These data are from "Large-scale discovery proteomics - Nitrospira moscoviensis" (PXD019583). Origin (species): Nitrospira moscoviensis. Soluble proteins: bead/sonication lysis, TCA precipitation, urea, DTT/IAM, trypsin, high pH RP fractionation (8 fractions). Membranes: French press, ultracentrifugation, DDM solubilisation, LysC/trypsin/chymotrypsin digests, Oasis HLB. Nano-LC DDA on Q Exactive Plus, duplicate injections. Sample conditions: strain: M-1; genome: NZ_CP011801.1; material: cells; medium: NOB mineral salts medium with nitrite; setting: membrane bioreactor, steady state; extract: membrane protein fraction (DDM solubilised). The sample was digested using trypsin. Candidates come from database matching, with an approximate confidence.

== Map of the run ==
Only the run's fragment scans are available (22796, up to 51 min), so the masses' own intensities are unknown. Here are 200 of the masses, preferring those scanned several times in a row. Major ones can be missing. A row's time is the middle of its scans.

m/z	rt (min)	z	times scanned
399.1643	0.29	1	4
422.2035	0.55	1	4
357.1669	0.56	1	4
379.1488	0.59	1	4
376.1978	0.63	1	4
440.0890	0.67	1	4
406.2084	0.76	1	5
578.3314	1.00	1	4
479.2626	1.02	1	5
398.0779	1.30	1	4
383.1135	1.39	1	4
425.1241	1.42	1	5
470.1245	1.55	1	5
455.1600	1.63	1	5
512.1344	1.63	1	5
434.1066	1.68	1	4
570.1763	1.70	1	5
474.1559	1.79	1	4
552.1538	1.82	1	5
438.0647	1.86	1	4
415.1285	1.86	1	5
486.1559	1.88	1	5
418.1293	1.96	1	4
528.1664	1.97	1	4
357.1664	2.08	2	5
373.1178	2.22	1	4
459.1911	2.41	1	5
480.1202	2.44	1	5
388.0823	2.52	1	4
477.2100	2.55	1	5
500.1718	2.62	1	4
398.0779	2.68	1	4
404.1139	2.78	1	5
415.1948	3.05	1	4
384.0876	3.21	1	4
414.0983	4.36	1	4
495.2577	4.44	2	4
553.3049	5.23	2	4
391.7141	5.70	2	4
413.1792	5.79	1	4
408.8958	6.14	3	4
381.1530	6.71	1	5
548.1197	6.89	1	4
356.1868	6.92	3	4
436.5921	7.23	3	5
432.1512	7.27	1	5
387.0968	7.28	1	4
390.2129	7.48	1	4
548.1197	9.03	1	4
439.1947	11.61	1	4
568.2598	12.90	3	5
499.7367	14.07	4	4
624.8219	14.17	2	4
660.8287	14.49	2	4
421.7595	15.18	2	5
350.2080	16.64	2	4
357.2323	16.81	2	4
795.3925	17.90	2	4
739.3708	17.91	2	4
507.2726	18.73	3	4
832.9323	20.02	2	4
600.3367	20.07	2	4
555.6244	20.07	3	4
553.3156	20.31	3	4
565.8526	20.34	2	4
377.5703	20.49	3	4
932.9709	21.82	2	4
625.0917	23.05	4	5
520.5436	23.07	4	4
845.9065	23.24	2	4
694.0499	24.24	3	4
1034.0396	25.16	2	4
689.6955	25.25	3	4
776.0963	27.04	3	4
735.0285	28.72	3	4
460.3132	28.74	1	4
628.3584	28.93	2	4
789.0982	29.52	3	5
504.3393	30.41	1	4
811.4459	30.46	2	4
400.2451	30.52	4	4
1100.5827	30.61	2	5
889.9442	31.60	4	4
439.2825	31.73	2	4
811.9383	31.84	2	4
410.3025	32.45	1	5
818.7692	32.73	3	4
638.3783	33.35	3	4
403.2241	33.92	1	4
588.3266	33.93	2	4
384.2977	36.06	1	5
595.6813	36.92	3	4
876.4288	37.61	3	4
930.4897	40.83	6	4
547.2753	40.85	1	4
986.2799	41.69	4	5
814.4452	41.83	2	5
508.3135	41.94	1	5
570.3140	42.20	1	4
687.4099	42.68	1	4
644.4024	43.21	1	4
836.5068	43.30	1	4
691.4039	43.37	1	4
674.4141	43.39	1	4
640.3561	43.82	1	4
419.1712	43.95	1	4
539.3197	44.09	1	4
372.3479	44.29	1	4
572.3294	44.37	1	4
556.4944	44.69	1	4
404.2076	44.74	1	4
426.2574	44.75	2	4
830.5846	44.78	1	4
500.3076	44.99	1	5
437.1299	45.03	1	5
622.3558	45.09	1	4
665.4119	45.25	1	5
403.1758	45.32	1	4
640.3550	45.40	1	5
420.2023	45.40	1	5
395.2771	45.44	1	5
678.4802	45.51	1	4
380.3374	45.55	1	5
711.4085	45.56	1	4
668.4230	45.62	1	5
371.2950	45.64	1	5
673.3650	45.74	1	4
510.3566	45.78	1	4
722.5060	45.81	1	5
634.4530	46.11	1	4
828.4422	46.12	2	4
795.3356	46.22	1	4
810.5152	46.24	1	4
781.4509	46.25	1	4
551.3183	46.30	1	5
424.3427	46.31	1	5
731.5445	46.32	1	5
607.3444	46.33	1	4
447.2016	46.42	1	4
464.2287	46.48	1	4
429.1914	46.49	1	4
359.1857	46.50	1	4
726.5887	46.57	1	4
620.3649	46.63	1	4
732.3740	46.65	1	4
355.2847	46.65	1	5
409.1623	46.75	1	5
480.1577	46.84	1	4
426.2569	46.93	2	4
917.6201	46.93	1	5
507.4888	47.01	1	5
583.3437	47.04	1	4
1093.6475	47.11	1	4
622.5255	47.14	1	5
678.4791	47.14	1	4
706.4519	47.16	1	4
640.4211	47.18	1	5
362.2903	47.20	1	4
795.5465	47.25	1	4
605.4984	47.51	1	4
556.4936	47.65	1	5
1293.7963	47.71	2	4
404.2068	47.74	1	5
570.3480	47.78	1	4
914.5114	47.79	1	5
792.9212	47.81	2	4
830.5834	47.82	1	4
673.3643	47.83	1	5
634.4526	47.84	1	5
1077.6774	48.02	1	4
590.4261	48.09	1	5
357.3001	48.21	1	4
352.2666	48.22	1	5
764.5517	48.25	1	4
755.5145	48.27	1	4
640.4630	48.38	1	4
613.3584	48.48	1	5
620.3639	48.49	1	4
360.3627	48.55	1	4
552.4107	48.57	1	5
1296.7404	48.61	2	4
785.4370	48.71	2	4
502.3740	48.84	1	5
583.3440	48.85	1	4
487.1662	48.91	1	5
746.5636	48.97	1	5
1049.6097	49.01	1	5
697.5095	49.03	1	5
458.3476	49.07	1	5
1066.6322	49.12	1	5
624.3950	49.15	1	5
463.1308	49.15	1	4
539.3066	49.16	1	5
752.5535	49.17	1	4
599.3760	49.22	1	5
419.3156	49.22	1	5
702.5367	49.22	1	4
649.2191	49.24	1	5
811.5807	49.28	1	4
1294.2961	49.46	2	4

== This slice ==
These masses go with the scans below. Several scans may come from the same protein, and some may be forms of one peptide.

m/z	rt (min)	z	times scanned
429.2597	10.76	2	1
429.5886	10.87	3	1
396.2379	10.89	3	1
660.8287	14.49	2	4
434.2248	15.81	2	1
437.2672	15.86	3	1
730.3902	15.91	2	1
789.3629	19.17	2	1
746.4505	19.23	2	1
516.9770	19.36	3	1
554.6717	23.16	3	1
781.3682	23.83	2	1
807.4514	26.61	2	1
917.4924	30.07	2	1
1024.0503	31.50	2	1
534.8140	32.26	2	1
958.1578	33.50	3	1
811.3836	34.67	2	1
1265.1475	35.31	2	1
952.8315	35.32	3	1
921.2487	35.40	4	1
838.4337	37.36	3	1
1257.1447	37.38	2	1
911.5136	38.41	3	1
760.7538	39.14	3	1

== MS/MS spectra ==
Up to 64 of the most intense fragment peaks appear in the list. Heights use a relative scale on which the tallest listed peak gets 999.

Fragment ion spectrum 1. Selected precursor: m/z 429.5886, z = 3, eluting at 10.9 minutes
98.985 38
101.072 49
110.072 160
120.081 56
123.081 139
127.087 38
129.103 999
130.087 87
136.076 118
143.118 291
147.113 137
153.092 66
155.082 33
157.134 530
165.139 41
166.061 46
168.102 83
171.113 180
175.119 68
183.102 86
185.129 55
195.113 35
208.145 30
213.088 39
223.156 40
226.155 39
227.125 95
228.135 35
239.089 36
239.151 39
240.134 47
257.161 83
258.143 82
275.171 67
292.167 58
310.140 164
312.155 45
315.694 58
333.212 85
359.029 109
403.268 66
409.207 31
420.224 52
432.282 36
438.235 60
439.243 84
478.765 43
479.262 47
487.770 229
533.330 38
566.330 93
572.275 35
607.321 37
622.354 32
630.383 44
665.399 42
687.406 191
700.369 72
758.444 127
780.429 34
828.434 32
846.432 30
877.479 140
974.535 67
Labelled peaks: y1 +K 147.113, y2 +Q 275.171, y3 +K 403.268, y4 +Y 566.330, y5 +V 665.399, y6 +D 780.429, y7 +P 877.479, y7^2 439.243, y8 +P 974.535, y8^2 487.770, b2 +AI 185.129, b6 622.354, y1-H2O 129.103, y1-NH3 130.087, y2-H2O 257.161, y2-NH3 258.143, y8-H2O^2 478.765, a2 157.134, internal-PPD 310.140, internal-PDV 312.155, internal-PPDV 409.207, internal-YKQ 420.224, internal-KPPD 438.235, internal-PPDVY 572.275, internal-PPDVYK 700.369, immonium Q 101.072, immonium Y 136.076, y8-H2O^2+i 479.262
Candidate: AIKPPDVYKQK (0.99)
From: Large ribosomal subunit protein uL6 (rplF, A0A0K2G9V7)
Another precursor seems to contribute: VAGPTVSVK/2 at m/z 429.26, with b2 171.113, b3 228.135, y3 333.212, y4 432.282, y5 533.330, y6 630.383, y7 687.406, y8 758.444

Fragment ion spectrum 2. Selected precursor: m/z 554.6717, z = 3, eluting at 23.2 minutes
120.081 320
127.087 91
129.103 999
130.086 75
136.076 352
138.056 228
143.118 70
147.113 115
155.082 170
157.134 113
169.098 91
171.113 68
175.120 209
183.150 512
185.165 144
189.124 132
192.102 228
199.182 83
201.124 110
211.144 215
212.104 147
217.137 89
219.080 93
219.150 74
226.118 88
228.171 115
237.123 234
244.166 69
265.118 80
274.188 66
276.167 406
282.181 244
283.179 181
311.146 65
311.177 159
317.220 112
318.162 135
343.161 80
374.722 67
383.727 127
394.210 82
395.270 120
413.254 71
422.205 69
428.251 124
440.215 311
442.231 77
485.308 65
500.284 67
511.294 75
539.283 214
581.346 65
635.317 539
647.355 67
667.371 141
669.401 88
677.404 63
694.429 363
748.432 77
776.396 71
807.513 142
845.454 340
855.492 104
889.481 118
Labelled peaks: y2 +VA 189.124, y3 +K 317.220, y9 855.492, y9^2 428.251, b2 +IG 171.113, b4 +NK 413.254, b7 +PIA 694.429, b8 +I 807.513, b7-NH3 677.404, a2 143.118
Candidate: IGNKPIAIPGGVEVKVA (0.85)
From: Large ribosomal subunit protein uL6 (rplF, A0A0K2G9V7)

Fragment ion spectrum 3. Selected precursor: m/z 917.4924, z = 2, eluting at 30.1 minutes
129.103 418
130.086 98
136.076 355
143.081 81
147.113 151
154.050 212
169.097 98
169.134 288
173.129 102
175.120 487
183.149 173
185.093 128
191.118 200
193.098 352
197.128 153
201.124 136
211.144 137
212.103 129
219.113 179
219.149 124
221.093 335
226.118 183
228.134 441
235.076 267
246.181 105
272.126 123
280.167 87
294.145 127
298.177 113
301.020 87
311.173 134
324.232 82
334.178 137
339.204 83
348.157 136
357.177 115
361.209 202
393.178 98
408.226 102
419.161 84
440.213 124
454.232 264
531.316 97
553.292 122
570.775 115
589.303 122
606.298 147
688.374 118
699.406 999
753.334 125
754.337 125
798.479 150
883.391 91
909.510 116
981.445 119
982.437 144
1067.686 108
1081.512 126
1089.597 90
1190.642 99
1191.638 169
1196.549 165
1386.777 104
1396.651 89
Labelled peaks: y1 +K 147.113, y2 +V 246.181, y3 +D 361.209, y5 +GI 531.316, y7 +PA 699.406, y8 +V 798.479, y10 +YQ 1089.597, y11 +T 1190.642, y13 +PV 1386.777, b2 +GY 221.093, b3 +I 334.178, y1-H2O 129.103, y1-NH3 130.086, y9-NH3 909.510, a2 193.098, internal-PAG 226.118, internal-PVT-H2O 280.167, internal-PVT 298.177, internal-NPV 311.173, internal-PAGI 339.204, internal-AGID 357.177, internal-TYQ 393.178, internal-PAGID 454.232, internal-PVTYQ 589.303, immonium Y 136.076
Candidate: GYINPVTYQVPAGIDVK (0.99)
From: Large ribosomal subunit protein uL6 (rplF, A0A0K2G9V7)

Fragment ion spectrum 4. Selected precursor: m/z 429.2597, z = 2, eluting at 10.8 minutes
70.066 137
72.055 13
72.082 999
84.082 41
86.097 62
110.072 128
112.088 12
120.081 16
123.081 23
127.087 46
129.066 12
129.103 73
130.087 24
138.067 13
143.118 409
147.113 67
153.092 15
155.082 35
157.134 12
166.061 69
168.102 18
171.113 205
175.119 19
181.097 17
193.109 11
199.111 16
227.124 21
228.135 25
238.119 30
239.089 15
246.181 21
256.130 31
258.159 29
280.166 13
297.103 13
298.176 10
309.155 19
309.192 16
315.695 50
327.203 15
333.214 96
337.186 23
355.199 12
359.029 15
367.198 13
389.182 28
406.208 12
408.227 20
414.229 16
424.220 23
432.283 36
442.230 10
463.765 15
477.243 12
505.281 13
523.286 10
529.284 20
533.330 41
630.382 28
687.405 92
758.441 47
Labelled peaks: y1 +K 147.113, y2 +V 246.181, y3 +S 333.214, y4 +V 432.283, y5 +T 533.330, y6 +P 630.382, y6^2 315.695, y7 +G 687.405, y8 +A 758.441, b2 +VA 171.113, b3 +G 228.135, y1-H2O 129.103, y1-NH3 130.087, b5-H2O 408.227, a2 143.118, internal-GP-CO 127.087, internal-AG 129.066, internal-GP 155.082, internal-GPT-H2O 238.119, internal-GPT 256.130, internal-PTV-H2O 280.166, internal-PTV 298.176, internal-GPTV 355.199, immonium P 70.066, immonium V 72.082, immonium K-NH3 84.082
Candidate: VAGPTVSVK (0.99)
From: Large ribosomal subunit protein uL6 (rplF, A0A0K2G9V7)

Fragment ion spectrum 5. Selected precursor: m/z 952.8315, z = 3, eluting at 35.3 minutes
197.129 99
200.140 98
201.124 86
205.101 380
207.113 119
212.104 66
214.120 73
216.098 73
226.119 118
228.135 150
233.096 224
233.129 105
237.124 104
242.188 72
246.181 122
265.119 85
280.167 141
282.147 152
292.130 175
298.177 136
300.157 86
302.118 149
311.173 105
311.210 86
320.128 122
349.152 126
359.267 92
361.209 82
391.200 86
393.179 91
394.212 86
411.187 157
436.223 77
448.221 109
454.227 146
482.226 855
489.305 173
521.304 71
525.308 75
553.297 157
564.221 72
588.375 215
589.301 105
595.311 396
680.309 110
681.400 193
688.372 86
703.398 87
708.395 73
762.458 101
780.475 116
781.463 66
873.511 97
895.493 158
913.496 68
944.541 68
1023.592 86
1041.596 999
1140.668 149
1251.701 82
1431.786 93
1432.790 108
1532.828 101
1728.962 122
Labelled peaks: y3 +VDK 361.209, y4 +K 489.305, y5 +V 588.375, y6 +D 703.398, y8 +GI 873.511, y9 +A 944.541, y10 +P 1041.596, y10^2 521.304, y11 +V 1140.668, y13 +YQ 1431.786, y14 +T 1532.828, y16 +PV 1728.962, b2 +TM 233.096, b3 +S 320.128, b6 +FNV 680.309, y10-H2O 1023.592, y12-NH3 1251.701, y17-NH3^2 913.496, b3-H2O 302.118, b5-NH3 564.221, a2 205.101, a3 292.130, internal-PV 197.129, internal-IN-CO 200.140, internal-VT 201.124, internal-NP 212.104, internal-NV 214.120, internal-PAG 226.119, internal-IN 228.135, internal-TY-CO 237.124, internal-TY 265.119, internal-PVT-H2O 280.167, internal-PVT 298.177, internal-NPV 311.173, internal-SFN 349.152, internal-YIN 391.200, internal-TYQ 393.179, internal-SFNV 448.221, internal-PAGIDV 553.297, internal-PVTYQ 589.301, internal-PVTYQV 688.372, y13+i 1432.790
Candidate: TMSFNVGYINPVTYQVPAGIDVKVDK selected as M+1 (0.98)
From: Large ribosomal subunit protein uL6 (rplF, A0A0K2G9V7)

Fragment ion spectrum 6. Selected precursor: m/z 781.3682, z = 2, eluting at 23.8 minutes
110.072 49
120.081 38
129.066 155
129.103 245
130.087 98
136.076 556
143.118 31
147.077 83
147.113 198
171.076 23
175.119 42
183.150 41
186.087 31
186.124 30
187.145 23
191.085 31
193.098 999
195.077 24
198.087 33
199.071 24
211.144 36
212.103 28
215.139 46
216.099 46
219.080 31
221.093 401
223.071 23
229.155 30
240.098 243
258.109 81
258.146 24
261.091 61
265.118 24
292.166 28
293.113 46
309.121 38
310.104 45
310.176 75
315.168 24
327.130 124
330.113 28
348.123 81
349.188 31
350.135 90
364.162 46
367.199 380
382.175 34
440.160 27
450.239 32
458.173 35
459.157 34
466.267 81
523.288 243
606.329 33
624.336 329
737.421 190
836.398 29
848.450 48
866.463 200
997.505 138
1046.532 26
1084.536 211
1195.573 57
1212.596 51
Labelled peaks: y1 +K 147.113, y2 +Y 310.176, y3 +G 367.199, y4 +V 466.267, y5 +G 523.288, y6 +T 624.336, y7 +I 737.421, y8 +E 866.463, y9 +M 997.505, y10 +S 1084.536, y11 +Q 1212.596, b2 +GY 221.093, b3 +E 350.135, y1-H2O 129.103, y1-NH3 130.087, y2-H2O 292.166, y3-H2O 349.188, y6-H2O 606.329, y8-H2O 848.450, y11-NH3 1195.573, a2 193.098, internal-IT-CO 187.145, internal-SM-CO 191.085, internal-QS-H2O 198.087, internal-IT 215.139, internal-QS 216.099, internal-SM 219.080, internal-EQ-H2O 240.098, internal-EQ 258.109, internal-TGV 258.146, internal-ME 261.091, internal-YE-CO 265.118, internal-YE 293.113, internal-TGVG 315.168, internal-SME-H2O 330.113, internal-SME 348.123, immonium Y 136.076
Candidate: GYEQSMEITGVGYK (0.99)
From: Large ribosomal subunit protein uL6 (rplF, A0A0K2G9V7)

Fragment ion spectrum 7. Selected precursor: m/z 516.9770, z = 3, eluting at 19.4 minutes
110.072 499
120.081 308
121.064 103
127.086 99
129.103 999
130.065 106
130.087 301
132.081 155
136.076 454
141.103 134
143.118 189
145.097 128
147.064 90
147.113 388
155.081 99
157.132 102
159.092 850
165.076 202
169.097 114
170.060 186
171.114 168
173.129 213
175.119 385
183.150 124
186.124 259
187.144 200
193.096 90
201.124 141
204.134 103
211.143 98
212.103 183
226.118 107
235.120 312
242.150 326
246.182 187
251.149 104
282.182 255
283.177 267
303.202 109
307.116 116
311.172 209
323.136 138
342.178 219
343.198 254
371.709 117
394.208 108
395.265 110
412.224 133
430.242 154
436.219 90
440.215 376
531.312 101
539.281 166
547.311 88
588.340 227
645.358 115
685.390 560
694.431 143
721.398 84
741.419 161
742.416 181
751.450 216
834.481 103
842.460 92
Labelled peaks: y1 +K 147.113, y2 +V 246.182, y5 +GVE 531.312, y6 +G 588.340, y7 +P 685.390, y7^2 343.198, b1 +[+57.0215]-I 171.114, b3 +GN 342.178, b7 751.450, y1-H2O 129.103, y1-NH3 130.087, a1 143.118, internal-PGG 212.103, internal-PIA 282.182, internal-PGGV 311.172, internal-PIAI 395.265, internal-PGGVE 440.215, internal-PGGVEV 539.281
Candidate: [+57.0215]-IGNKPIAIPGGVEVK (0.65) / IGNK[+57.0215]PIAIPGGVEVK (0.05)
Too few site-determining ions to place the modification firmly.
From: Large ribosomal subunit protein uL6 (rplF, A0A0K2G9V7), if the peptide is right

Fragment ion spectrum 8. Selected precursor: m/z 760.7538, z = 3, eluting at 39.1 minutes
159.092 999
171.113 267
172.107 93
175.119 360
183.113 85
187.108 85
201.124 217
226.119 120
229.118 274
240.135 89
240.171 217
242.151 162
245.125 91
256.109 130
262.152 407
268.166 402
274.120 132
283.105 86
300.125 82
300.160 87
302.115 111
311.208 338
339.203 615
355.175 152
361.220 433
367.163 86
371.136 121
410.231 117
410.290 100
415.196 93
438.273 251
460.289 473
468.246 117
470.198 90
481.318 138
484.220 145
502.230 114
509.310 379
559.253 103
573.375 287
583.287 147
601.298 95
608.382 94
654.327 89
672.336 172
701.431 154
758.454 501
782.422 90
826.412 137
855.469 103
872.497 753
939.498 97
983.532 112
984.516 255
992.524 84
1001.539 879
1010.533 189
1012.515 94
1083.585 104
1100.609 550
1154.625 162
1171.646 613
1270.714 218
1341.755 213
Labelled peaks: y1 +R 175.119, y2 +S 262.152, y3 +V 361.220, y4 +V 460.289, y5 +I 573.375, y6 +Q 701.431, y7 +G 758.454, y8 +N 872.497, y9 +E 1001.539, y10 +V 1100.609, y11 +A 1171.646, y12 +V 1270.714, y13 +A 1341.755, b2 +LD 229.118, b3 +W 415.196, b4 +S 502.230, b5 +V 601.298, b6 +A 672.336, b8 +PG 826.412, b9 +I 939.498, b10 +A 1010.533, y2-NH3 245.125, y3-H2O^2 172.107, y8-NH3 855.469, y9-H2O 983.532, y9-NH3 984.516, y10-NH3 1083.585, y11-NH3 1154.625, b4-H2O 484.220, b5-H2O 583.287, b6-H2O 654.327, b10-H2O 992.524, a2 201.124, internal-VA 171.113, internal-SV 187.108, internal-APG 226.119, internal-QI 242.151, internal-WS-H2O 256.109, internal-VAP 268.166, internal-WS 274.120, internal-DW 302.115, internal-APGI 339.203, internal-PGIAV 438.273, internal-PGIAVA 509.310, immonium W 159.092
Candidate: LDWSVAPGIAVAVENGQIVVSR (0.99)
From: Large ribosomal subunit protein uL6 (rplF, A0A0K2G9V7)

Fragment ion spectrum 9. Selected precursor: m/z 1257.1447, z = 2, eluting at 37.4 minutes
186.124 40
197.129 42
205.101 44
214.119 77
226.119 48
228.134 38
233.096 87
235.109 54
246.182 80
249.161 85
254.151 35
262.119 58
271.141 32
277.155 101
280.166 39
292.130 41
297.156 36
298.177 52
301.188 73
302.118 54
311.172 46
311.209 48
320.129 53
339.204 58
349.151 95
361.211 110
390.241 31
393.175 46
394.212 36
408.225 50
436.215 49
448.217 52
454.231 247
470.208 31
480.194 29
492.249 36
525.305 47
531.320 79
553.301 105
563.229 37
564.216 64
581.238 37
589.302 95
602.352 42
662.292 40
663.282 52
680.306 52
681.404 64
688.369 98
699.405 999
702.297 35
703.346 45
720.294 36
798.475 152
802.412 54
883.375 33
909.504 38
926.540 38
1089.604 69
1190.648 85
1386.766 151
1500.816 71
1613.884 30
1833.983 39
Against scan 3, the neutral mass is about 679.30 Da heavier. The peaks in common include scan 3's y2, y3, y5, y7, y8, y10, y11 and y13.
Labelled peaks: y2 +VK 246.182, y3 +D 361.211, y5 +GI 531.320, y6 +A 602.352, y7 +P 699.405, y8 +V 798.475, y9 +Q 926.540, y10 +Y 1089.604, y11 +T 1190.648, y13 +PV 1386.766, y14 +N 1500.816, y15 +I 1613.884, y17 +GY 1833.983, b2 +TM 233.096, b3 +S 320.129, b5 +FN 581.238, b6 +V 680.306, y7-H2O 681.404, y9-NH3 909.504, b3-H2O 302.118, b5-H2O 563.229, b5-NH3 564.216, b6-H2O 662.292, b6-NH3 663.282, b7-NH3 720.294, b8-NH3 883.375, a2 205.101, a3 292.130, internal-NV-CO 186.124, internal-PV 197.129, internal-NV 214.119, internal-PAG 226.119, internal-IN 228.134, internal-SF 235.109, internal-YI-CO 249.161, internal-FN 262.119, internal-NVG 271.141, internal-YI 277.155, internal-PVT-H2O 280.166, internal-PVT 298.177, internal-NPV 311.172, internal-PAGI 339.204, internal-SFN 349.151, internal-TYQ 393.175, internal-SFNV 448.217, internal-PAGID 454.231, internal-MSFN 480.194, internal-VTYQ 492.249, internal-PAGIDV 553.301, internal-PVTYQ 589.302, internal-PVTYQV 688.369
Candidate: TMSFNVGYINPVTYQVPAGIDVK (0.99)
From: Large ribosomal subunit protein uL6 (rplF, A0A0K2G9V7)

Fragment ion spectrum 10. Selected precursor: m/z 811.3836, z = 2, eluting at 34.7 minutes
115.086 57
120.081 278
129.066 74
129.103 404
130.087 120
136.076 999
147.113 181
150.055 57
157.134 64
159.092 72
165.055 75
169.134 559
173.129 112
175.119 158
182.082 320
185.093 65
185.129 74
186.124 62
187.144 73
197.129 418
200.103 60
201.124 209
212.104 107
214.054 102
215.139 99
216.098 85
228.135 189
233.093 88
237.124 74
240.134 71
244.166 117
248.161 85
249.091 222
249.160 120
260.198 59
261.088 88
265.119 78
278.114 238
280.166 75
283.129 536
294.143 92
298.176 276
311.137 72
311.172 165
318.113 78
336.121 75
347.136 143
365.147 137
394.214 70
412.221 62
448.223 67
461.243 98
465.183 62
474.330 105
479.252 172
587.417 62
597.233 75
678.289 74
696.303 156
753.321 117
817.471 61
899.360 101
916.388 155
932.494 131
Labelled peaks: y1 +Y 182.082, y2 +T 283.129, y4 +PV 479.252, b2 +TM[+15.9949] 249.091, b3 +S 336.121, b5 +FN 597.233, b6 +V 696.303, b7 +G 753.321, b8 +Y 916.388, y2-H2O 265.119, y4-H2O 461.243, b2-CH4SO 185.093, b3-H2O 318.113, b4-H2O 465.183, b6-H2O 678.289, b8-NH3 899.360, internal-PVT-H2O 280.166, internal-PVT 298.176, internal-NPV 311.172, internal-NPVT 412.221, internal-SFNV 448.223, immonium F 120.081, immonium Y 136.076
Candidate: TM[+15.9949]SFNVGYINPVTY (0.99)
From: Large ribosomal subunit protein uL6 (rplF, A0A0K2G9V7)

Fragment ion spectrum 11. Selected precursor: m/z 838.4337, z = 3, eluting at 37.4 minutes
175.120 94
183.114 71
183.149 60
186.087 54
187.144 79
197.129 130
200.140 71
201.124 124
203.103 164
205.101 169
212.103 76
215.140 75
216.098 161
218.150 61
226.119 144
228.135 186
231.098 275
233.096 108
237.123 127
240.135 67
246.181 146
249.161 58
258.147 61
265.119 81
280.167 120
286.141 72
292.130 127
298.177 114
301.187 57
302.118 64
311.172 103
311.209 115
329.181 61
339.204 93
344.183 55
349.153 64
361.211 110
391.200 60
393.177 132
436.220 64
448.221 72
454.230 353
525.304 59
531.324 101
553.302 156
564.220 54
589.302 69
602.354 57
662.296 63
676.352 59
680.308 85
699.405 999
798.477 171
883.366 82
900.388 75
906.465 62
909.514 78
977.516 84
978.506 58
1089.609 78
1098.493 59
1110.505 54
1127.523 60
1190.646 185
The same neutral mass as scan 9, at another charge and at about the same time. Recurring here: that scan's b6, y2, y3, y6, y7, y8, y10 and y11.
Labelled peaks: y2 +VK 246.181, y3 +D 361.211, y6 +AGI 602.354, y7 +P 699.405, y8 +V 798.477, y10 +YQ 1089.609, y11 +T 1190.646, b2 +TM 233.096, b6 680.308, b8 +GY 900.388, b10 +IN 1127.523, y3-NH3 344.183, y9-NH3 909.514, b3-H2O 302.118, b5-NH3 564.220, b6-H2O 662.296, b8-NH3 883.366, b10-NH3 1110.505, a2 205.101, a3 292.130, internal-PAG 226.119, internal-PVT-H2O 280.167, internal-GID 286.141, internal-PVT 298.177, internal-NPV 311.172, internal-PAGI 339.204, internal-SFN 349.153, internal-YIN 391.200, internal-TYQ 393.177, internal-SFNV 448.221, internal-PAGID 454.230, internal-PAGIDV 553.302, internal-PVTYQ 589.302
Candidate: TMSFNVGYINPVTYQVPAGIDVK (0.99)
From: Large ribosomal subunit protein uL6 (rplF, A0A0K2G9V7)

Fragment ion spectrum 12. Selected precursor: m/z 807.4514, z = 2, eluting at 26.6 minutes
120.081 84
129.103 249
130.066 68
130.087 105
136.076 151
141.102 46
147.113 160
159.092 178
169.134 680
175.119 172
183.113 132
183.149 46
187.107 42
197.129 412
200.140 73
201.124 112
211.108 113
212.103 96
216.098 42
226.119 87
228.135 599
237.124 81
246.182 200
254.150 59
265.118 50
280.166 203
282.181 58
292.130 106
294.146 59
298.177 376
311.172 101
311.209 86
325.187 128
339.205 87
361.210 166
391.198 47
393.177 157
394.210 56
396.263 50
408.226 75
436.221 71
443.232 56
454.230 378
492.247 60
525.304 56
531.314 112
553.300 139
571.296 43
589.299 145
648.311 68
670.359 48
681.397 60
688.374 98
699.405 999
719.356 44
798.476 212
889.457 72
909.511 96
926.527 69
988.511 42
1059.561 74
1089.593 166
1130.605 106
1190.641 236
Compared with scan 3, this peptide measures about 220.08 Da lighter. Shared peaks include scan 3's y1, y2, y3, y5, y7, y8, y10 and y11.
Labelled peaks: y1 +K 147.113, y2 +V 246.182, y3 +D 361.210, y5 +GI 531.314, y7 +PA 699.405, y8 +V 798.476, y9 +Q 926.527, y10 +Y 1089.593, y11 +T 1190.641, b2 +IN 228.135, b3 +P 325.187, b5 +VT 525.304, b6 +Y 688.374, y1-H2O 129.103, y1-NH3 130.087, y7-H2O 681.397, y9-NH3 909.511, b2-NH3 211.108, b6-H2O 670.359, a2 200.140, internal-PV-CO 169.134, internal-VT-H2O 183.113, internal-PV 197.129, internal-VT 201.124, internal-NP 212.103, internal-PAG 226.119, internal-TY-CO 237.124, internal-TY 265.118, internal-PVT-H2O 280.166, internal-YQ 292.130, internal-PVT 298.177, internal-NPV 311.172, internal-PAGI 339.205, internal-YQV 391.198, internal-TYQ 393.177, internal-PAGID 454.230, internal-VTYQ 492.247, internal-PAGIDV 553.300, internal-PVTYQ 589.299, immonium Y 136.076
Candidate: INPVTYQVPAGIDVK (0.99)
From: Large ribosomal subunit protein uL6 (rplF, A0A0K2G9V7)

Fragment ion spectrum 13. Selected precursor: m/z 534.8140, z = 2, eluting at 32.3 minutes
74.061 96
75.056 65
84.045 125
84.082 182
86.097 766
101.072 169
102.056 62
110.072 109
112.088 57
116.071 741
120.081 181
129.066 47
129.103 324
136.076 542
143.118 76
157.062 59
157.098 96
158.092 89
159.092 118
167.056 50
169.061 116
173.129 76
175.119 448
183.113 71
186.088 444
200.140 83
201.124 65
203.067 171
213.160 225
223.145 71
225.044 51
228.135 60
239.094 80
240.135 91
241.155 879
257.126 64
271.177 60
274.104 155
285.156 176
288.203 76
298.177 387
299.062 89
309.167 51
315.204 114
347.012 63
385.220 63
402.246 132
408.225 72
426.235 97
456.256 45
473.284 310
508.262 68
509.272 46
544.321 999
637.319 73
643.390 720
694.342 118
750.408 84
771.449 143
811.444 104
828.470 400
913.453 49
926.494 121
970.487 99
Labelled peaks: y1 +R 175.119, y2 +L 288.203, y3 +N 402.246, y4 +A 473.284, y5 +A 544.321, y6 +V 643.390, y7 +Q 771.449, y8 +G 828.470, b2 +[+27.9949]-LV 241.155, b3 +G 298.177, b4 +Q 426.235, y1-NH3 158.092, y2-NH3 271.177, y3-NH3 385.220, y4-NH3 456.256, y8-NH3 811.444, b2-H2O 223.145, b4-H2O 408.225, a2 213.160, internal-VG-CO 129.103, internal-VG 157.098, internal-GQ 186.088, internal-QV-CO 200.140, internal-QV 228.135, internal-AAN 257.126, internal-VGQ 285.156, immonium Q-NH3 84.045, immonium L/I 86.097, immonium Q 101.072, immonium R-NH3 112.088
Candidate: [+27.9949]-LVGQVAANLR (0.85)
From: Large ribosomal subunit protein uL6 (rplF, A0A0K2G9V7)

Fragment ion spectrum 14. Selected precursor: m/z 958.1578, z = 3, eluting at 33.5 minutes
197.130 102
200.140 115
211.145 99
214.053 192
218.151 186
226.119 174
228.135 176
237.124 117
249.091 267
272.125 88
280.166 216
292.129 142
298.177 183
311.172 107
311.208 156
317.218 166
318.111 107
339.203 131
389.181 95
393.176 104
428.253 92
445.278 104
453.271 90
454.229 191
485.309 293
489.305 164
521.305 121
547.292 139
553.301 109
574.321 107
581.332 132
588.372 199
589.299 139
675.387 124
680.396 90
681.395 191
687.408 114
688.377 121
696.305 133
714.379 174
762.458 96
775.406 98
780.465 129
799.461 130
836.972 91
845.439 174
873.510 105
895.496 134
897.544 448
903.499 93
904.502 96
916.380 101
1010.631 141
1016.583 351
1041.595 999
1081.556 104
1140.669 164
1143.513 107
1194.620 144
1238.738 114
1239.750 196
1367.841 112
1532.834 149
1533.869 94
Labelled peaks: y4 489.305, y5 +V 588.372, y8 +GID 873.510, y10 +PA 1041.595, y10^2 521.305, y11 +V 1140.669, y14 +TYQ 1532.834, b2 +TM[+15.9949] 249.091, b6 696.305, b8 +GY 916.380, b10 +IN 1143.513, y7-NH3 799.461, y8-H2O^2 428.253, b3-CH4SO 272.125, b3-H2O 318.111, internal-PAG 226.119, internal-PVT-H2O 280.166, internal-PVT 298.177, internal-NPV 311.172, internal-PAGI 339.203, internal-TYQ 393.176, internal-PAGID 454.229, internal-PAGIDV 553.301, internal-PVTYQ 589.299
Candidate: TM[+15.9949]SFNVGYINPVTYQVPAGIDVKVDK selected as M+1 (0.70) / TM[+15.9949]SFNVGYIN[+0.9840]PVTYQVPAGIDVKVDK (0.15)
The 1 Da shift has two readings: isotope or deamidation.
From: Large ribosomal subunit protein uL6 (rplF, A0A0K2G9V7)

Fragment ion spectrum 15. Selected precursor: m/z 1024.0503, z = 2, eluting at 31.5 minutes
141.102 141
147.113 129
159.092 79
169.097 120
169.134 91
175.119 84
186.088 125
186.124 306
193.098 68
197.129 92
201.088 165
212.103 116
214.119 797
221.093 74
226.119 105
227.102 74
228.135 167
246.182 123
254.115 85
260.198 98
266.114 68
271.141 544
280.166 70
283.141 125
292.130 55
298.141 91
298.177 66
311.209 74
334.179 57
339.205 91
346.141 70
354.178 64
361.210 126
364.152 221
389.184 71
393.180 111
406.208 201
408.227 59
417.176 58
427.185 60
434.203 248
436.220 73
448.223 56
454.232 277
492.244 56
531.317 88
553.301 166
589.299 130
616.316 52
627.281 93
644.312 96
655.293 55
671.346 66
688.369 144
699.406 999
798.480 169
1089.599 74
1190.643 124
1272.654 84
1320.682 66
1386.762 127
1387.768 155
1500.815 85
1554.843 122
Compared with scan 3, this peptide measures about 213.12 Da heavier. The peaks in common include scan 3's y2, y3, y5, y7, y8, y10, y11 and y13. Shifted by that mass: scan 3's b2 to 434.203 (b4 here).
Labelled peaks: y1 +K 147.113, y2 +V 246.182, y3 +D 361.210, y5 +GI 531.317, y7 +PA 699.406, y8 +V 798.480, y10 +YQ 1089.599, y11 +T 1190.643, y13 +PV 1386.762, y14 +N 1500.815, b2 +NV 214.119, b3 +G 271.141, b4 +Y 434.203, b3-NH3 254.115, b4-NH3 417.176, b6-NH3 644.312, a2 186.124, a4 406.208, internal-PA-CO 141.102, internal-PA 169.097, internal-PV-CO 169.134, internal-GY-CO 193.098, internal-PV 197.129, internal-NP 212.103, internal-GY 221.093, internal-PAG 226.119, internal-IN 228.135, internal-PVT-H2O 280.166, internal-YQ 292.130, internal-PVT 298.177, internal-GYI 334.179, internal-PAGI 339.205, internal-TYQ 393.180, internal-GYIN 448.223, internal-PAGID 454.232, internal-VTYQ 492.244, internal-PAGIDV 553.301, internal-PVTYQ 589.299, internal-PVTYQV 688.369, y13+i 1387.768
Candidate: NVGYINPVTYQVPAGIDVK (0.99)
From: Large ribosomal subunit protein uL6 (rplF, A0A0K2G9V7)

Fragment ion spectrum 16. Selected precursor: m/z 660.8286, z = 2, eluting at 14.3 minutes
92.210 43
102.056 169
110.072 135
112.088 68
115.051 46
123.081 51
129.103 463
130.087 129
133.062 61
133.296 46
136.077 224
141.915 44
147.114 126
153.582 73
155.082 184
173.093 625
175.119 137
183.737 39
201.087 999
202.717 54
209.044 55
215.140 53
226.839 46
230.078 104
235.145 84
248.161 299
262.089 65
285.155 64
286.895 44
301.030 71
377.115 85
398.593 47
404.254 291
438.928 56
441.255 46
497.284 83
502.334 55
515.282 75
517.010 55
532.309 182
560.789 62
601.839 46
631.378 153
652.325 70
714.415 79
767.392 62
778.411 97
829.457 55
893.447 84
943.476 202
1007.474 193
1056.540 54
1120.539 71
Labelled peaks: y1 +K 147.114, y2 +T 248.161, y4 +GV 404.254, y5 +Q 532.309, y6 +V 631.378, y7 +M[+15.9949] 778.411, y8 +N[+0.9840] 893.447, y9 +N 1007.474, y10^2 +L 560.789, b2 +AE 201.087, y1-H2O 129.103, y1-NH3 130.087, y5-NH3 515.282, y7-CH4SO 714.415, a2 173.093, p-NH3^2 652.325, internal-NN[+0.9840] 230.078, internal-VQG 285.155, internal-NN[+0.9840]M[+15.9949] 377.115, immonium E 102.056
Candidate: AELNN[+0.9840]M[+15.9949]VQGVTK (0.85) / AELN[+0.9840]NM[+15.9949]VQGVTK (0.10)
Too few site-determining ions to place the modification firmly.
From: Large ribosomal subunit protein uL6 (rplF, A0A0K2G9V7)

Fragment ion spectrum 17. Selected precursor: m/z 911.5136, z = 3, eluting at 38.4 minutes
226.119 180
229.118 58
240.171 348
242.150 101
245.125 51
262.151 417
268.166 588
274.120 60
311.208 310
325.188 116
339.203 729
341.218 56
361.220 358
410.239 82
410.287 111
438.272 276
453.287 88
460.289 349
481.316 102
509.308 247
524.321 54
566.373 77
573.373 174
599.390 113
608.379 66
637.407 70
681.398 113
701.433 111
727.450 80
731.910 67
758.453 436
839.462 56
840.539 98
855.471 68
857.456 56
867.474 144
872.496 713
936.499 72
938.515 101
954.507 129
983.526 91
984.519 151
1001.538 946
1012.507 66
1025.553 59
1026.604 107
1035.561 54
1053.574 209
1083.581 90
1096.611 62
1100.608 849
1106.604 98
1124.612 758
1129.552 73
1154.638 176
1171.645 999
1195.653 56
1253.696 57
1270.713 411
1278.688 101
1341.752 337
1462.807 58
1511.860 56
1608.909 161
Relative to scan 8, the neutral mass is about 452.28 Da heavier. Recurring here: scan 8's y6, y7, y8, y9, y10, y11, y12 and y13. Shifted by that mass: scan 8's b2 to 681.398 (b7 here), b3 to 867.474 (b8 here), b4 to 954.507 (b9 here), b5 to 1053.574 (b10 here), b6 to 1124.612 (b11 here).
Labelled peaks: y2 +SR 262.151, y3 +V 361.220, y4 +V 460.289, y5 +I 573.373, y6 +Q 701.433, y7 +G 758.453, y8 +N 872.496, y9 +E 1001.538, y10 +V 1100.608, y11 +A 1171.645, y12 +V 1270.713, y13 +A 1341.752, y15 +GI 1511.860, y16 +P 1608.909, b3 +GPL 268.166, b4 +G 325.188, b5 +K 453.287, b6 +L 566.373, b7 +D 681.398, b8 +W 867.474, b9 +S 954.507, b10 +V 1053.574, b11 +A 1124.612, b13 +PG 1278.688, b15 +IA 1462.807, b15^2 731.910, y2-NH3 245.125, y8-NH3 855.471, y9-H2O 983.526, y9-NH3 984.519, y10-NH3 1083.581, y12-NH3 1253.696, b9-H2O 936.499, b10-H2O 1035.561, b11-H2O 1106.604, a3 240.171, a11 1096.611, internal-APG 226.119, internal-LD 229.118, internal-QI 242.150, internal-WS 274.120, internal-APGI 339.203, internal-QIV 341.218, internal-PGIAV 438.272, internal-PGIAVA 509.308
Candidate: GPLGKLDWSVAPGIAVAVENGQIVVSR (0.99)
From: Large ribosomal subunit protein uL6 (rplF, A0A0K2G9V7)

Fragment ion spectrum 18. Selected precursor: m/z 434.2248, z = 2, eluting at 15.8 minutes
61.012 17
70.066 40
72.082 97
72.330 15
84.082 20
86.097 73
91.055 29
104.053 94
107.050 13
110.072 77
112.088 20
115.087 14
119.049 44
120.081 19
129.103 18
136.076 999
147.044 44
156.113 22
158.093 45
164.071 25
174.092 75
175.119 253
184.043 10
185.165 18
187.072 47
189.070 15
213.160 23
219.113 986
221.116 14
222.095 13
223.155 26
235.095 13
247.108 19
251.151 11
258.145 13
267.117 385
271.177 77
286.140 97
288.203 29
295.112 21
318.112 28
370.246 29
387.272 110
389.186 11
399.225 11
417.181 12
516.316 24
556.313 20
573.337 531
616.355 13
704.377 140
Labelled peaks: y1 +R 175.119, y2 +L 288.203, y3 +V 387.272, y4 +E 516.316, y5 +G 573.337, y6 +M 704.377, b2 +YM 295.112, y1-NH3 158.093, y2-NH3 271.177, y3-NH3 370.246, y5-NH3 556.313, a2 267.117, internal-VL-CO 185.165, internal-GE 187.072, internal-MG 189.070, internal-VL 213.160, internal-GEV 286.140, internal-MGE 318.112, internal-GEVL 399.225, internal-MGEV 417.181, immonium V 72.082, immonium L/I 86.097, immonium M 104.053, immonium R-NH3 112.088, immonium Y 136.076
Candidate: YMGEVLR (0.99)
From: Large ribosomal subunit protein uL6 (rplF, A0A0K2G9V7)

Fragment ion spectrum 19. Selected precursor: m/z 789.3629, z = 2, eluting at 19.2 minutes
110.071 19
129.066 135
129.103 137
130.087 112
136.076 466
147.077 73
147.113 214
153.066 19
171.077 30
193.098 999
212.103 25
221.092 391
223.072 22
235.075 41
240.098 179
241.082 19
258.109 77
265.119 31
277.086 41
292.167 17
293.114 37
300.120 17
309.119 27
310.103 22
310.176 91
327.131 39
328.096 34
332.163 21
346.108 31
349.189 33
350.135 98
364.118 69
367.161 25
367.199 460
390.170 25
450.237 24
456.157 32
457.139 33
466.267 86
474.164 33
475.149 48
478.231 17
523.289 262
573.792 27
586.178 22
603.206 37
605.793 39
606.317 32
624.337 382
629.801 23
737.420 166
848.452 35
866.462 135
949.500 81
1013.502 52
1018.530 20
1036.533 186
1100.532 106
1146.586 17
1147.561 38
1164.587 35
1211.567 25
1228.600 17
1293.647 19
Compared with scan 6, the neutral mass is about 15.99 Da heavier. Recurring here: scan 6's y1, y2, y3, y4, y5, y6, y7 and y8. Moved by the same mass: scan 6's y9 to 1013.502, y10 to 1100.532, y11 to 1228.600.
Labelled peaks: y1 +K 147.113, y2 +Y 310.176, y3 +G 367.199, y4 +V 466.267, y5 +G 523.289, y6 +T 624.337, y7 +I 737.420, y8 +E 866.462, y9 +M[+15.9949] 1013.502, y10 +S 1100.532, y11 +Q 1228.600, b2 +GY 221.092, b3 +E 350.135, y1-H2O 129.103, y1-NH3 130.087, y2-H2O 292.167, y3-H2O 349.189, y8-H2O 848.452, y9-CH4SO 949.500, y10-CH4SO 1036.533, y11-CH4SO 1164.587, y11-NH3 1211.567, y11-H2O^2 605.793, a2 193.098, internal-SM[+15.9949] 235.075, internal-EQ-H2O 240.098, internal-EQ 258.109, internal-YE-CO 265.119, internal-M[+15.9949]E 277.086, internal-YE 293.114, internal-SM[+15.9949]E-H2O 346.108, internal-SM[+15.9949]E 364.118, internal-M[+15.9949]EI 390.170, immonium Y 136.076
Candidate: GYEQSM[+15.9949]EITGVGYK (0.99)
From: Large ribosomal subunit protein uL6 (rplF, A0A0K2G9V7)

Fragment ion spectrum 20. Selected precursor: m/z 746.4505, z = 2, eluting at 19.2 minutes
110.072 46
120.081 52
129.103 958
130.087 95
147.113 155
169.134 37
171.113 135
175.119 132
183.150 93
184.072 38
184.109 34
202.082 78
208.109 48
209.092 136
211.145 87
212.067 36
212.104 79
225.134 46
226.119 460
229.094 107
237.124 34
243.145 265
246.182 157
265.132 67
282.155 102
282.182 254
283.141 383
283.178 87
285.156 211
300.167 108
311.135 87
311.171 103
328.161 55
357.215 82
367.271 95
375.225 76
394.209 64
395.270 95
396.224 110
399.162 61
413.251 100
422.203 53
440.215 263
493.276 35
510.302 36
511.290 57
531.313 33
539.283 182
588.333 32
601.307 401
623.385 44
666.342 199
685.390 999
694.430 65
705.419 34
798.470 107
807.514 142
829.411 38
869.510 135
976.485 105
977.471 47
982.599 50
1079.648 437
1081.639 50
Relative to scan 2, the neutral mass is about 170.11 Da lighter. The peaks in common include that scan's b2, b4, b7 and b8. Moved by the same mass: scan 2's y3 to 147.113 (y1 here), y9 to 685.390 (y7 here).
Labelled peaks: y1 +K 147.113, y2 +V 246.182, y3 +E 375.225, y5 +GV 531.313, y6 +G 588.333, y7 +P 685.390, y8 +I 798.470, y9 +A 869.510, y10 +I 982.599, y11 +P 1079.648, b2 +IG 171.113, b3 +N 285.156, b4 +K 413.251, b5 +P 510.302, b6 +I 623.385, b7 +A 694.430, b8 +I 807.514, y1-H2O 129.103, y1-NH3 130.087, y3-H2O 357.215, b4-NH3 396.224, b5-NH3 493.276, internal-PGG 212.104, internal-PIA 282.182, internal-GNK 300.167, internal-PGGV 311.171, internal-PGGVE 440.215, internal-PGGVEV 539.283
Candidate: IGNKPIAIPGGVEVK (0.99)
From: Large ribosomal subunit protein uL6 (rplF, A0A0K2G9V7)

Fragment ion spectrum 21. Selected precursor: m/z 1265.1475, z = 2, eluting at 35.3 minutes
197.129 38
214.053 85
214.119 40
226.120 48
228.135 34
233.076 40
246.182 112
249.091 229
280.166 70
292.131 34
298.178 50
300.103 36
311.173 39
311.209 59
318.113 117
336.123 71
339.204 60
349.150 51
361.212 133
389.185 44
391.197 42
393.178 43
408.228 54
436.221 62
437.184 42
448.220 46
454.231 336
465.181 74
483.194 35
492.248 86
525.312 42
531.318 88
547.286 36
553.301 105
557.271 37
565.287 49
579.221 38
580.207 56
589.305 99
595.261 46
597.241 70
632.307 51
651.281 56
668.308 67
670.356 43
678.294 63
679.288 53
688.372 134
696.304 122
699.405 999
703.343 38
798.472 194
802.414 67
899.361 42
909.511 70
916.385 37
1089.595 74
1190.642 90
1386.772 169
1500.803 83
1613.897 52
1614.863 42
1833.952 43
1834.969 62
Against scan 11, this peptide measures about 16.00 Da heavier. Shared peaks include that scan's y2, y3, y7, y8, y10 and y11. Shifted by that mass: that scan's b2 to 249.091, b6 to 696.304, b8 to 916.385.
Labelled peaks: y2 +VK 246.182, y3 +D 361.212, y5 +GI 531.318, y7 +PA 699.405, y8 +V 798.472, y10 +YQ 1089.595, y11 +T 1190.642, y13 +PV 1386.772, y14 +N 1500.803, y15 +I 1613.897, y17 +GY 1833.952, b2 +TM[+15.9949] 249.091, b3 +S 336.123, b4 +F 483.194, b5 +N 597.241, b6 +V 696.304, b8 +GY 916.385, y9-NH3 909.511, b3-H2O 318.113, b4-H2O 465.181, b5-H2O 579.221, b5-NH3 580.207, b6-CH4SO 632.307, b6-H2O 678.294, b6-NH3 679.288, b8-NH3 899.361, a6 668.308, internal-PV 197.129, internal-NV 214.119, internal-PAG 226.120, internal-IN 228.135, internal-PVT-H2O 280.166, internal-YQ 292.131, internal-PVT 298.178, internal-NPV 311.173, internal-PAGI 339.204, internal-SFN 349.150, internal-YIN 391.197, internal-TYQ 393.178, internal-SFNV 448.220, internal-PAGID 454.231, internal-VTYQ 492.248, internal-PAGIDV 553.301, internal-PVTYQV 688.372, y17+i 1834.969
Candidate: TM[+15.9949]SFNVGYINPVTYQVPAGIDVK (0.99)
From: Large ribosomal subunit protein uL6 (rplF, A0A0K2G9V7)

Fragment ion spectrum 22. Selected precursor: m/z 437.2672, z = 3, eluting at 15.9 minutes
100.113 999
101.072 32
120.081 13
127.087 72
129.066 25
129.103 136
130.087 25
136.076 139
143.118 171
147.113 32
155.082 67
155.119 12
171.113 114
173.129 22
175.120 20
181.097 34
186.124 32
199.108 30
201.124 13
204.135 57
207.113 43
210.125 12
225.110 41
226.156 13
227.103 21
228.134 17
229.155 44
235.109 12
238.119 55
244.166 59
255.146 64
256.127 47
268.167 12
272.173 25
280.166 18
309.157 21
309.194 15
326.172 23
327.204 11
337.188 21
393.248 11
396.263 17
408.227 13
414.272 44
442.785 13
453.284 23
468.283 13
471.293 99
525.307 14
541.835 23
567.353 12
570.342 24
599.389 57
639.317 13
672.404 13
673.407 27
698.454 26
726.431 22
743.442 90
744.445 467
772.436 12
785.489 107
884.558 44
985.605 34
Relative to scan 4, this peptide measures about 452.27 Da heavier. The peaks in common include scan 4's b2, b3 and y1. Shifted by that mass, divided by the ion's charge: that scan's y2 to 698.454 (y7 here), y3 to 785.489 (y8 here), y4 to 884.558 (y9 here), y5 to 985.605 (y10 here), y6^2 to 541.835 (y11^2 here).
Labelled peaks: y1 +K 147.113, y2 +G 204.135, y4 +PL 414.272, y5 +G 471.293, y6 +K 599.389, y7 +V 698.454, y8 +S 785.489, y8^2 393.248, y9 +V 884.558, y9^2 442.785, y10 +T 985.605, y11^2 +P 541.835, y12^2 +G 570.342, b2 +VA 171.113, b3 +G 228.134, b6 +PTV 525.307, y1-H2O 129.103, y1-NH3 130.087, y2-H2O 186.124, y4-H2O 396.263, b3-H2O 210.125, b5-H2O 408.227, a2 143.118, internal-GPL 268.167
Candidate: VAGPTVSVKGPLGK (0.99)
From: Large ribosomal subunit protein uL6 (rplF, A0A0K2G9V7)

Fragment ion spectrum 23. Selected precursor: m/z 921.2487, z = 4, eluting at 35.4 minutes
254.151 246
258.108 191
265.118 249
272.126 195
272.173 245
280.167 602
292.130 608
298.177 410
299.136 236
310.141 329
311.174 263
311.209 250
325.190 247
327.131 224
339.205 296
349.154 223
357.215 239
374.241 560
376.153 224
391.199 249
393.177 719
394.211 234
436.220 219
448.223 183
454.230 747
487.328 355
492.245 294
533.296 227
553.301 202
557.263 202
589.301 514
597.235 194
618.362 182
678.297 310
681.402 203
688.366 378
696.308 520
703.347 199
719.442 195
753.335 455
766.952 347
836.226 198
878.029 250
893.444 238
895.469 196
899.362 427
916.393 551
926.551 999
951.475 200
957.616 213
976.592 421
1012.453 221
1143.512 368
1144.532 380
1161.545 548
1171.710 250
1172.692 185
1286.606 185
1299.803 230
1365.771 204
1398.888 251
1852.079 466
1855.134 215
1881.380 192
Relative to scan 21, this peptide measures about 1152.69 Da heavier. The peaks in common include that scan's b5, b6 and b8. Shifted by that mass: scan 21's y2 to 1398.888 (y12 here), y7 to 1852.079 (y17 here).
Labelled peaks: y3 +NIK 374.241, y4 +I 487.328, y8 957.616, y10 +VD 1171.710, y11 +K 1299.803, y12 +V 1398.888, y16^2 878.029, y17 +P 1852.079, y17^2 926.551, b5 597.235, b6 +V 696.308, b7 +G 753.335, b8 +Y 916.393, b10 +IN 1143.512, y3-NH3 357.215, b3-CH4SO 272.126, b6-H2O 678.297, b8-NH3 899.362, b9-NH3 1012.453, internal-PVT-H2O 280.167, internal-PVT 298.177, internal-NPV 311.174, internal-INP 325.190, internal-PAGI 339.205, internal-SFN 349.154, internal-YIN 391.199, internal-TYQ 393.177, internal-SFNV 448.223, internal-PAGID 454.230, internal-VTYQ 492.245, internal-PAGIDV 553.301, internal-PVTYQ 589.301, internal-PVTYQV 688.366
Candidate: TM[+15.9949]SFNVGYINPVTYQVPAGIDVKVDKQTIINIK (0.90)
From: Large ribosomal subunit protein uL6 (rplF, A0A0K2G9V7)

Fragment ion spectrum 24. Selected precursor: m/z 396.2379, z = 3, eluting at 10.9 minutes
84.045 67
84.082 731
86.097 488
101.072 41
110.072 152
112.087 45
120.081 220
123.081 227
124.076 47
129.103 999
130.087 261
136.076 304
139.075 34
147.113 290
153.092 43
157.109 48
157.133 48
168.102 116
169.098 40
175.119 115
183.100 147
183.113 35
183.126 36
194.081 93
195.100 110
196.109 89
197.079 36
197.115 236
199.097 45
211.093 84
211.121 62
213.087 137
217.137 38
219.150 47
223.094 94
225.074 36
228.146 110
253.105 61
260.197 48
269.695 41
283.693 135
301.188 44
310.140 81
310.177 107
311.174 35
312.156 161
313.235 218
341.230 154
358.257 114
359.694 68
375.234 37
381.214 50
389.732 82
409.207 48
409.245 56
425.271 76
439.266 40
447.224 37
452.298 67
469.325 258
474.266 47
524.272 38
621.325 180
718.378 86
Labelled peaks: y1 +K 147.113, y2 +Y 310.177, y3 +V 409.245, y4 +D 524.272, y5 +P 621.325, y6 +P 718.378, y6^2 359.694, b2 +RA 228.146, b3 +I 341.230, b4 +K 469.325, b5^2 +P 283.693, b7^2 +PD 389.732, b8^2 +V 439.266, y1-H2O 129.103, y1-NH3 130.087, b2-NH3 211.121, b4-NH3 452.298, a3 313.235, internal-PPD 310.140, internal-PDV 312.156, internal-PPDV 409.207, immonium K-NH3 84.082, immonium L/I 86.097, immonium R-NH3 112.087, immonium Y 136.076
Candidate: RAIKPPDVYK (0.99)
From: Large ribosomal subunit protein uL6 (rplF, A0A0K2G9V7)

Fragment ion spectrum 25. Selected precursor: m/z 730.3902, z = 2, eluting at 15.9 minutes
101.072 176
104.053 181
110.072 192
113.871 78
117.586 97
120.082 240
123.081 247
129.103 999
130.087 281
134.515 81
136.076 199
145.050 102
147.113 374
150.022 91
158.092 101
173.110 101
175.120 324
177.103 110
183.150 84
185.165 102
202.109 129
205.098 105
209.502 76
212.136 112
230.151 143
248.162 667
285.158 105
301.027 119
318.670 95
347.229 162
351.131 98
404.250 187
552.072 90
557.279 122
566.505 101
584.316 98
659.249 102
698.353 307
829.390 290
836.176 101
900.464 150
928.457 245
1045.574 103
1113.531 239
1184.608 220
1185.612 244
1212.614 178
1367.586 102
Relative to scan 16, this peptide measures about 139.12 Da heavier. Recurring here: that scan's y1, y2 and y4.
Labelled peaks: y1 +K 147.113, y2 +T 248.162, y3 +V 347.229, y4 +G 404.250, b5 584.316, b6 +N 698.353, b7 +M 829.390, b8 +V 928.457, b10 +QG 1113.531, b10^2 557.279, b11 +V 1212.614, y1-H2O 129.103, y1-NH3 130.087, y2-H2O 230.151, internal-VQG 285.158, immonium Q 101.072, immonium M 104.053
Candidate: RAELNNMVQGVTK (0.99)
From: Large ribosomal subunit protein uL6 (rplF, A0A0K2G9V7)

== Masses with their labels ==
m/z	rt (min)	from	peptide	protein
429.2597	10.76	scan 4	VAGPTVSVK	rplF
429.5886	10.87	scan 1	AIKPPDVYKQK	rplF
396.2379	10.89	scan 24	RAIKPPDVYK	rplF
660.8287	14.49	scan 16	AELNN[+0.9840]M[+15.9949]VQGVTK (site uncertain)	rplF
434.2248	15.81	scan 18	YMGEVLR	rplF
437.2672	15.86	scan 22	VAGPTVSVKGPLGK	rplF
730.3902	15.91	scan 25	RAELNNMVQGVTK	rplF
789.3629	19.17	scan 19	GYEQSM[+15.9949]EITGVGYK	rplF
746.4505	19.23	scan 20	IGNKPIAIPGGVEVK	rplF
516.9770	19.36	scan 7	[+57.0215]-IGNKPIAIPGGVEVK (uncertain)	rplF, if the peptide is right
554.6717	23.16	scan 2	IGNKPIAIPGGVEVKVA	rplF
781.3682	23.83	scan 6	GYEQSMEITGVGYK	rplF
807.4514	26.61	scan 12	INPVTYQVPAGIDVK	rplF
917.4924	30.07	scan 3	GYINPVTYQVPAGIDVK	rplF
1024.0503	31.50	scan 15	NVGYINPVTYQVPAGIDVK	rplF
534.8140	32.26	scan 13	[+27.9949]-LVGQVAANLR	rplF
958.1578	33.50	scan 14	TM[+15.9949]SFNVGYINPVTYQVPAGIDVKVDK selected as M+1 (uncertain)	rplF
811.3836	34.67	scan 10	TM[+15.9949]SFNVGYINPVTY	rplF
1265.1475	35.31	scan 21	TM[+15.9949]SFNVGYINPVTYQVPAGIDVK	rplF
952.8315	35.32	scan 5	TMSFNVGYINPVTYQVPAGIDVKVDK selected as M+1	rplF
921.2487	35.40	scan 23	TM[+15.9949]SFNVGYINPVTYQVPAGIDVKVDKQTIINIK	rplF
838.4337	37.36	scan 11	TMSFNVGYINPVTYQVPAGIDVK	rplF
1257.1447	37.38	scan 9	TMSFNVGYINPVTYQVPAGIDVK	rplF
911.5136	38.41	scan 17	GPLGKLDWSVAPGIAVAVENGQIVVSR	rplF
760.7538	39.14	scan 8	LDWSVAPGIAVAVENGQIVVSR	rplF

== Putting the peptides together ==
- Scans 1, 2, 3, 4, 5, 6, 8, 9, 10, 11, 12, 13, 14, 15, 16, 17, 18, 19, 20, 21, 22, 23, 24 and 25: 20 peptides of Large ribosomal subunit protein uL6 (rplF, A0A0K2G9V7). These scans cover residues 4-54, 69-95, 102-134, 140-160 and 164-170 of its 178 residues. Scan 7 may belong here too.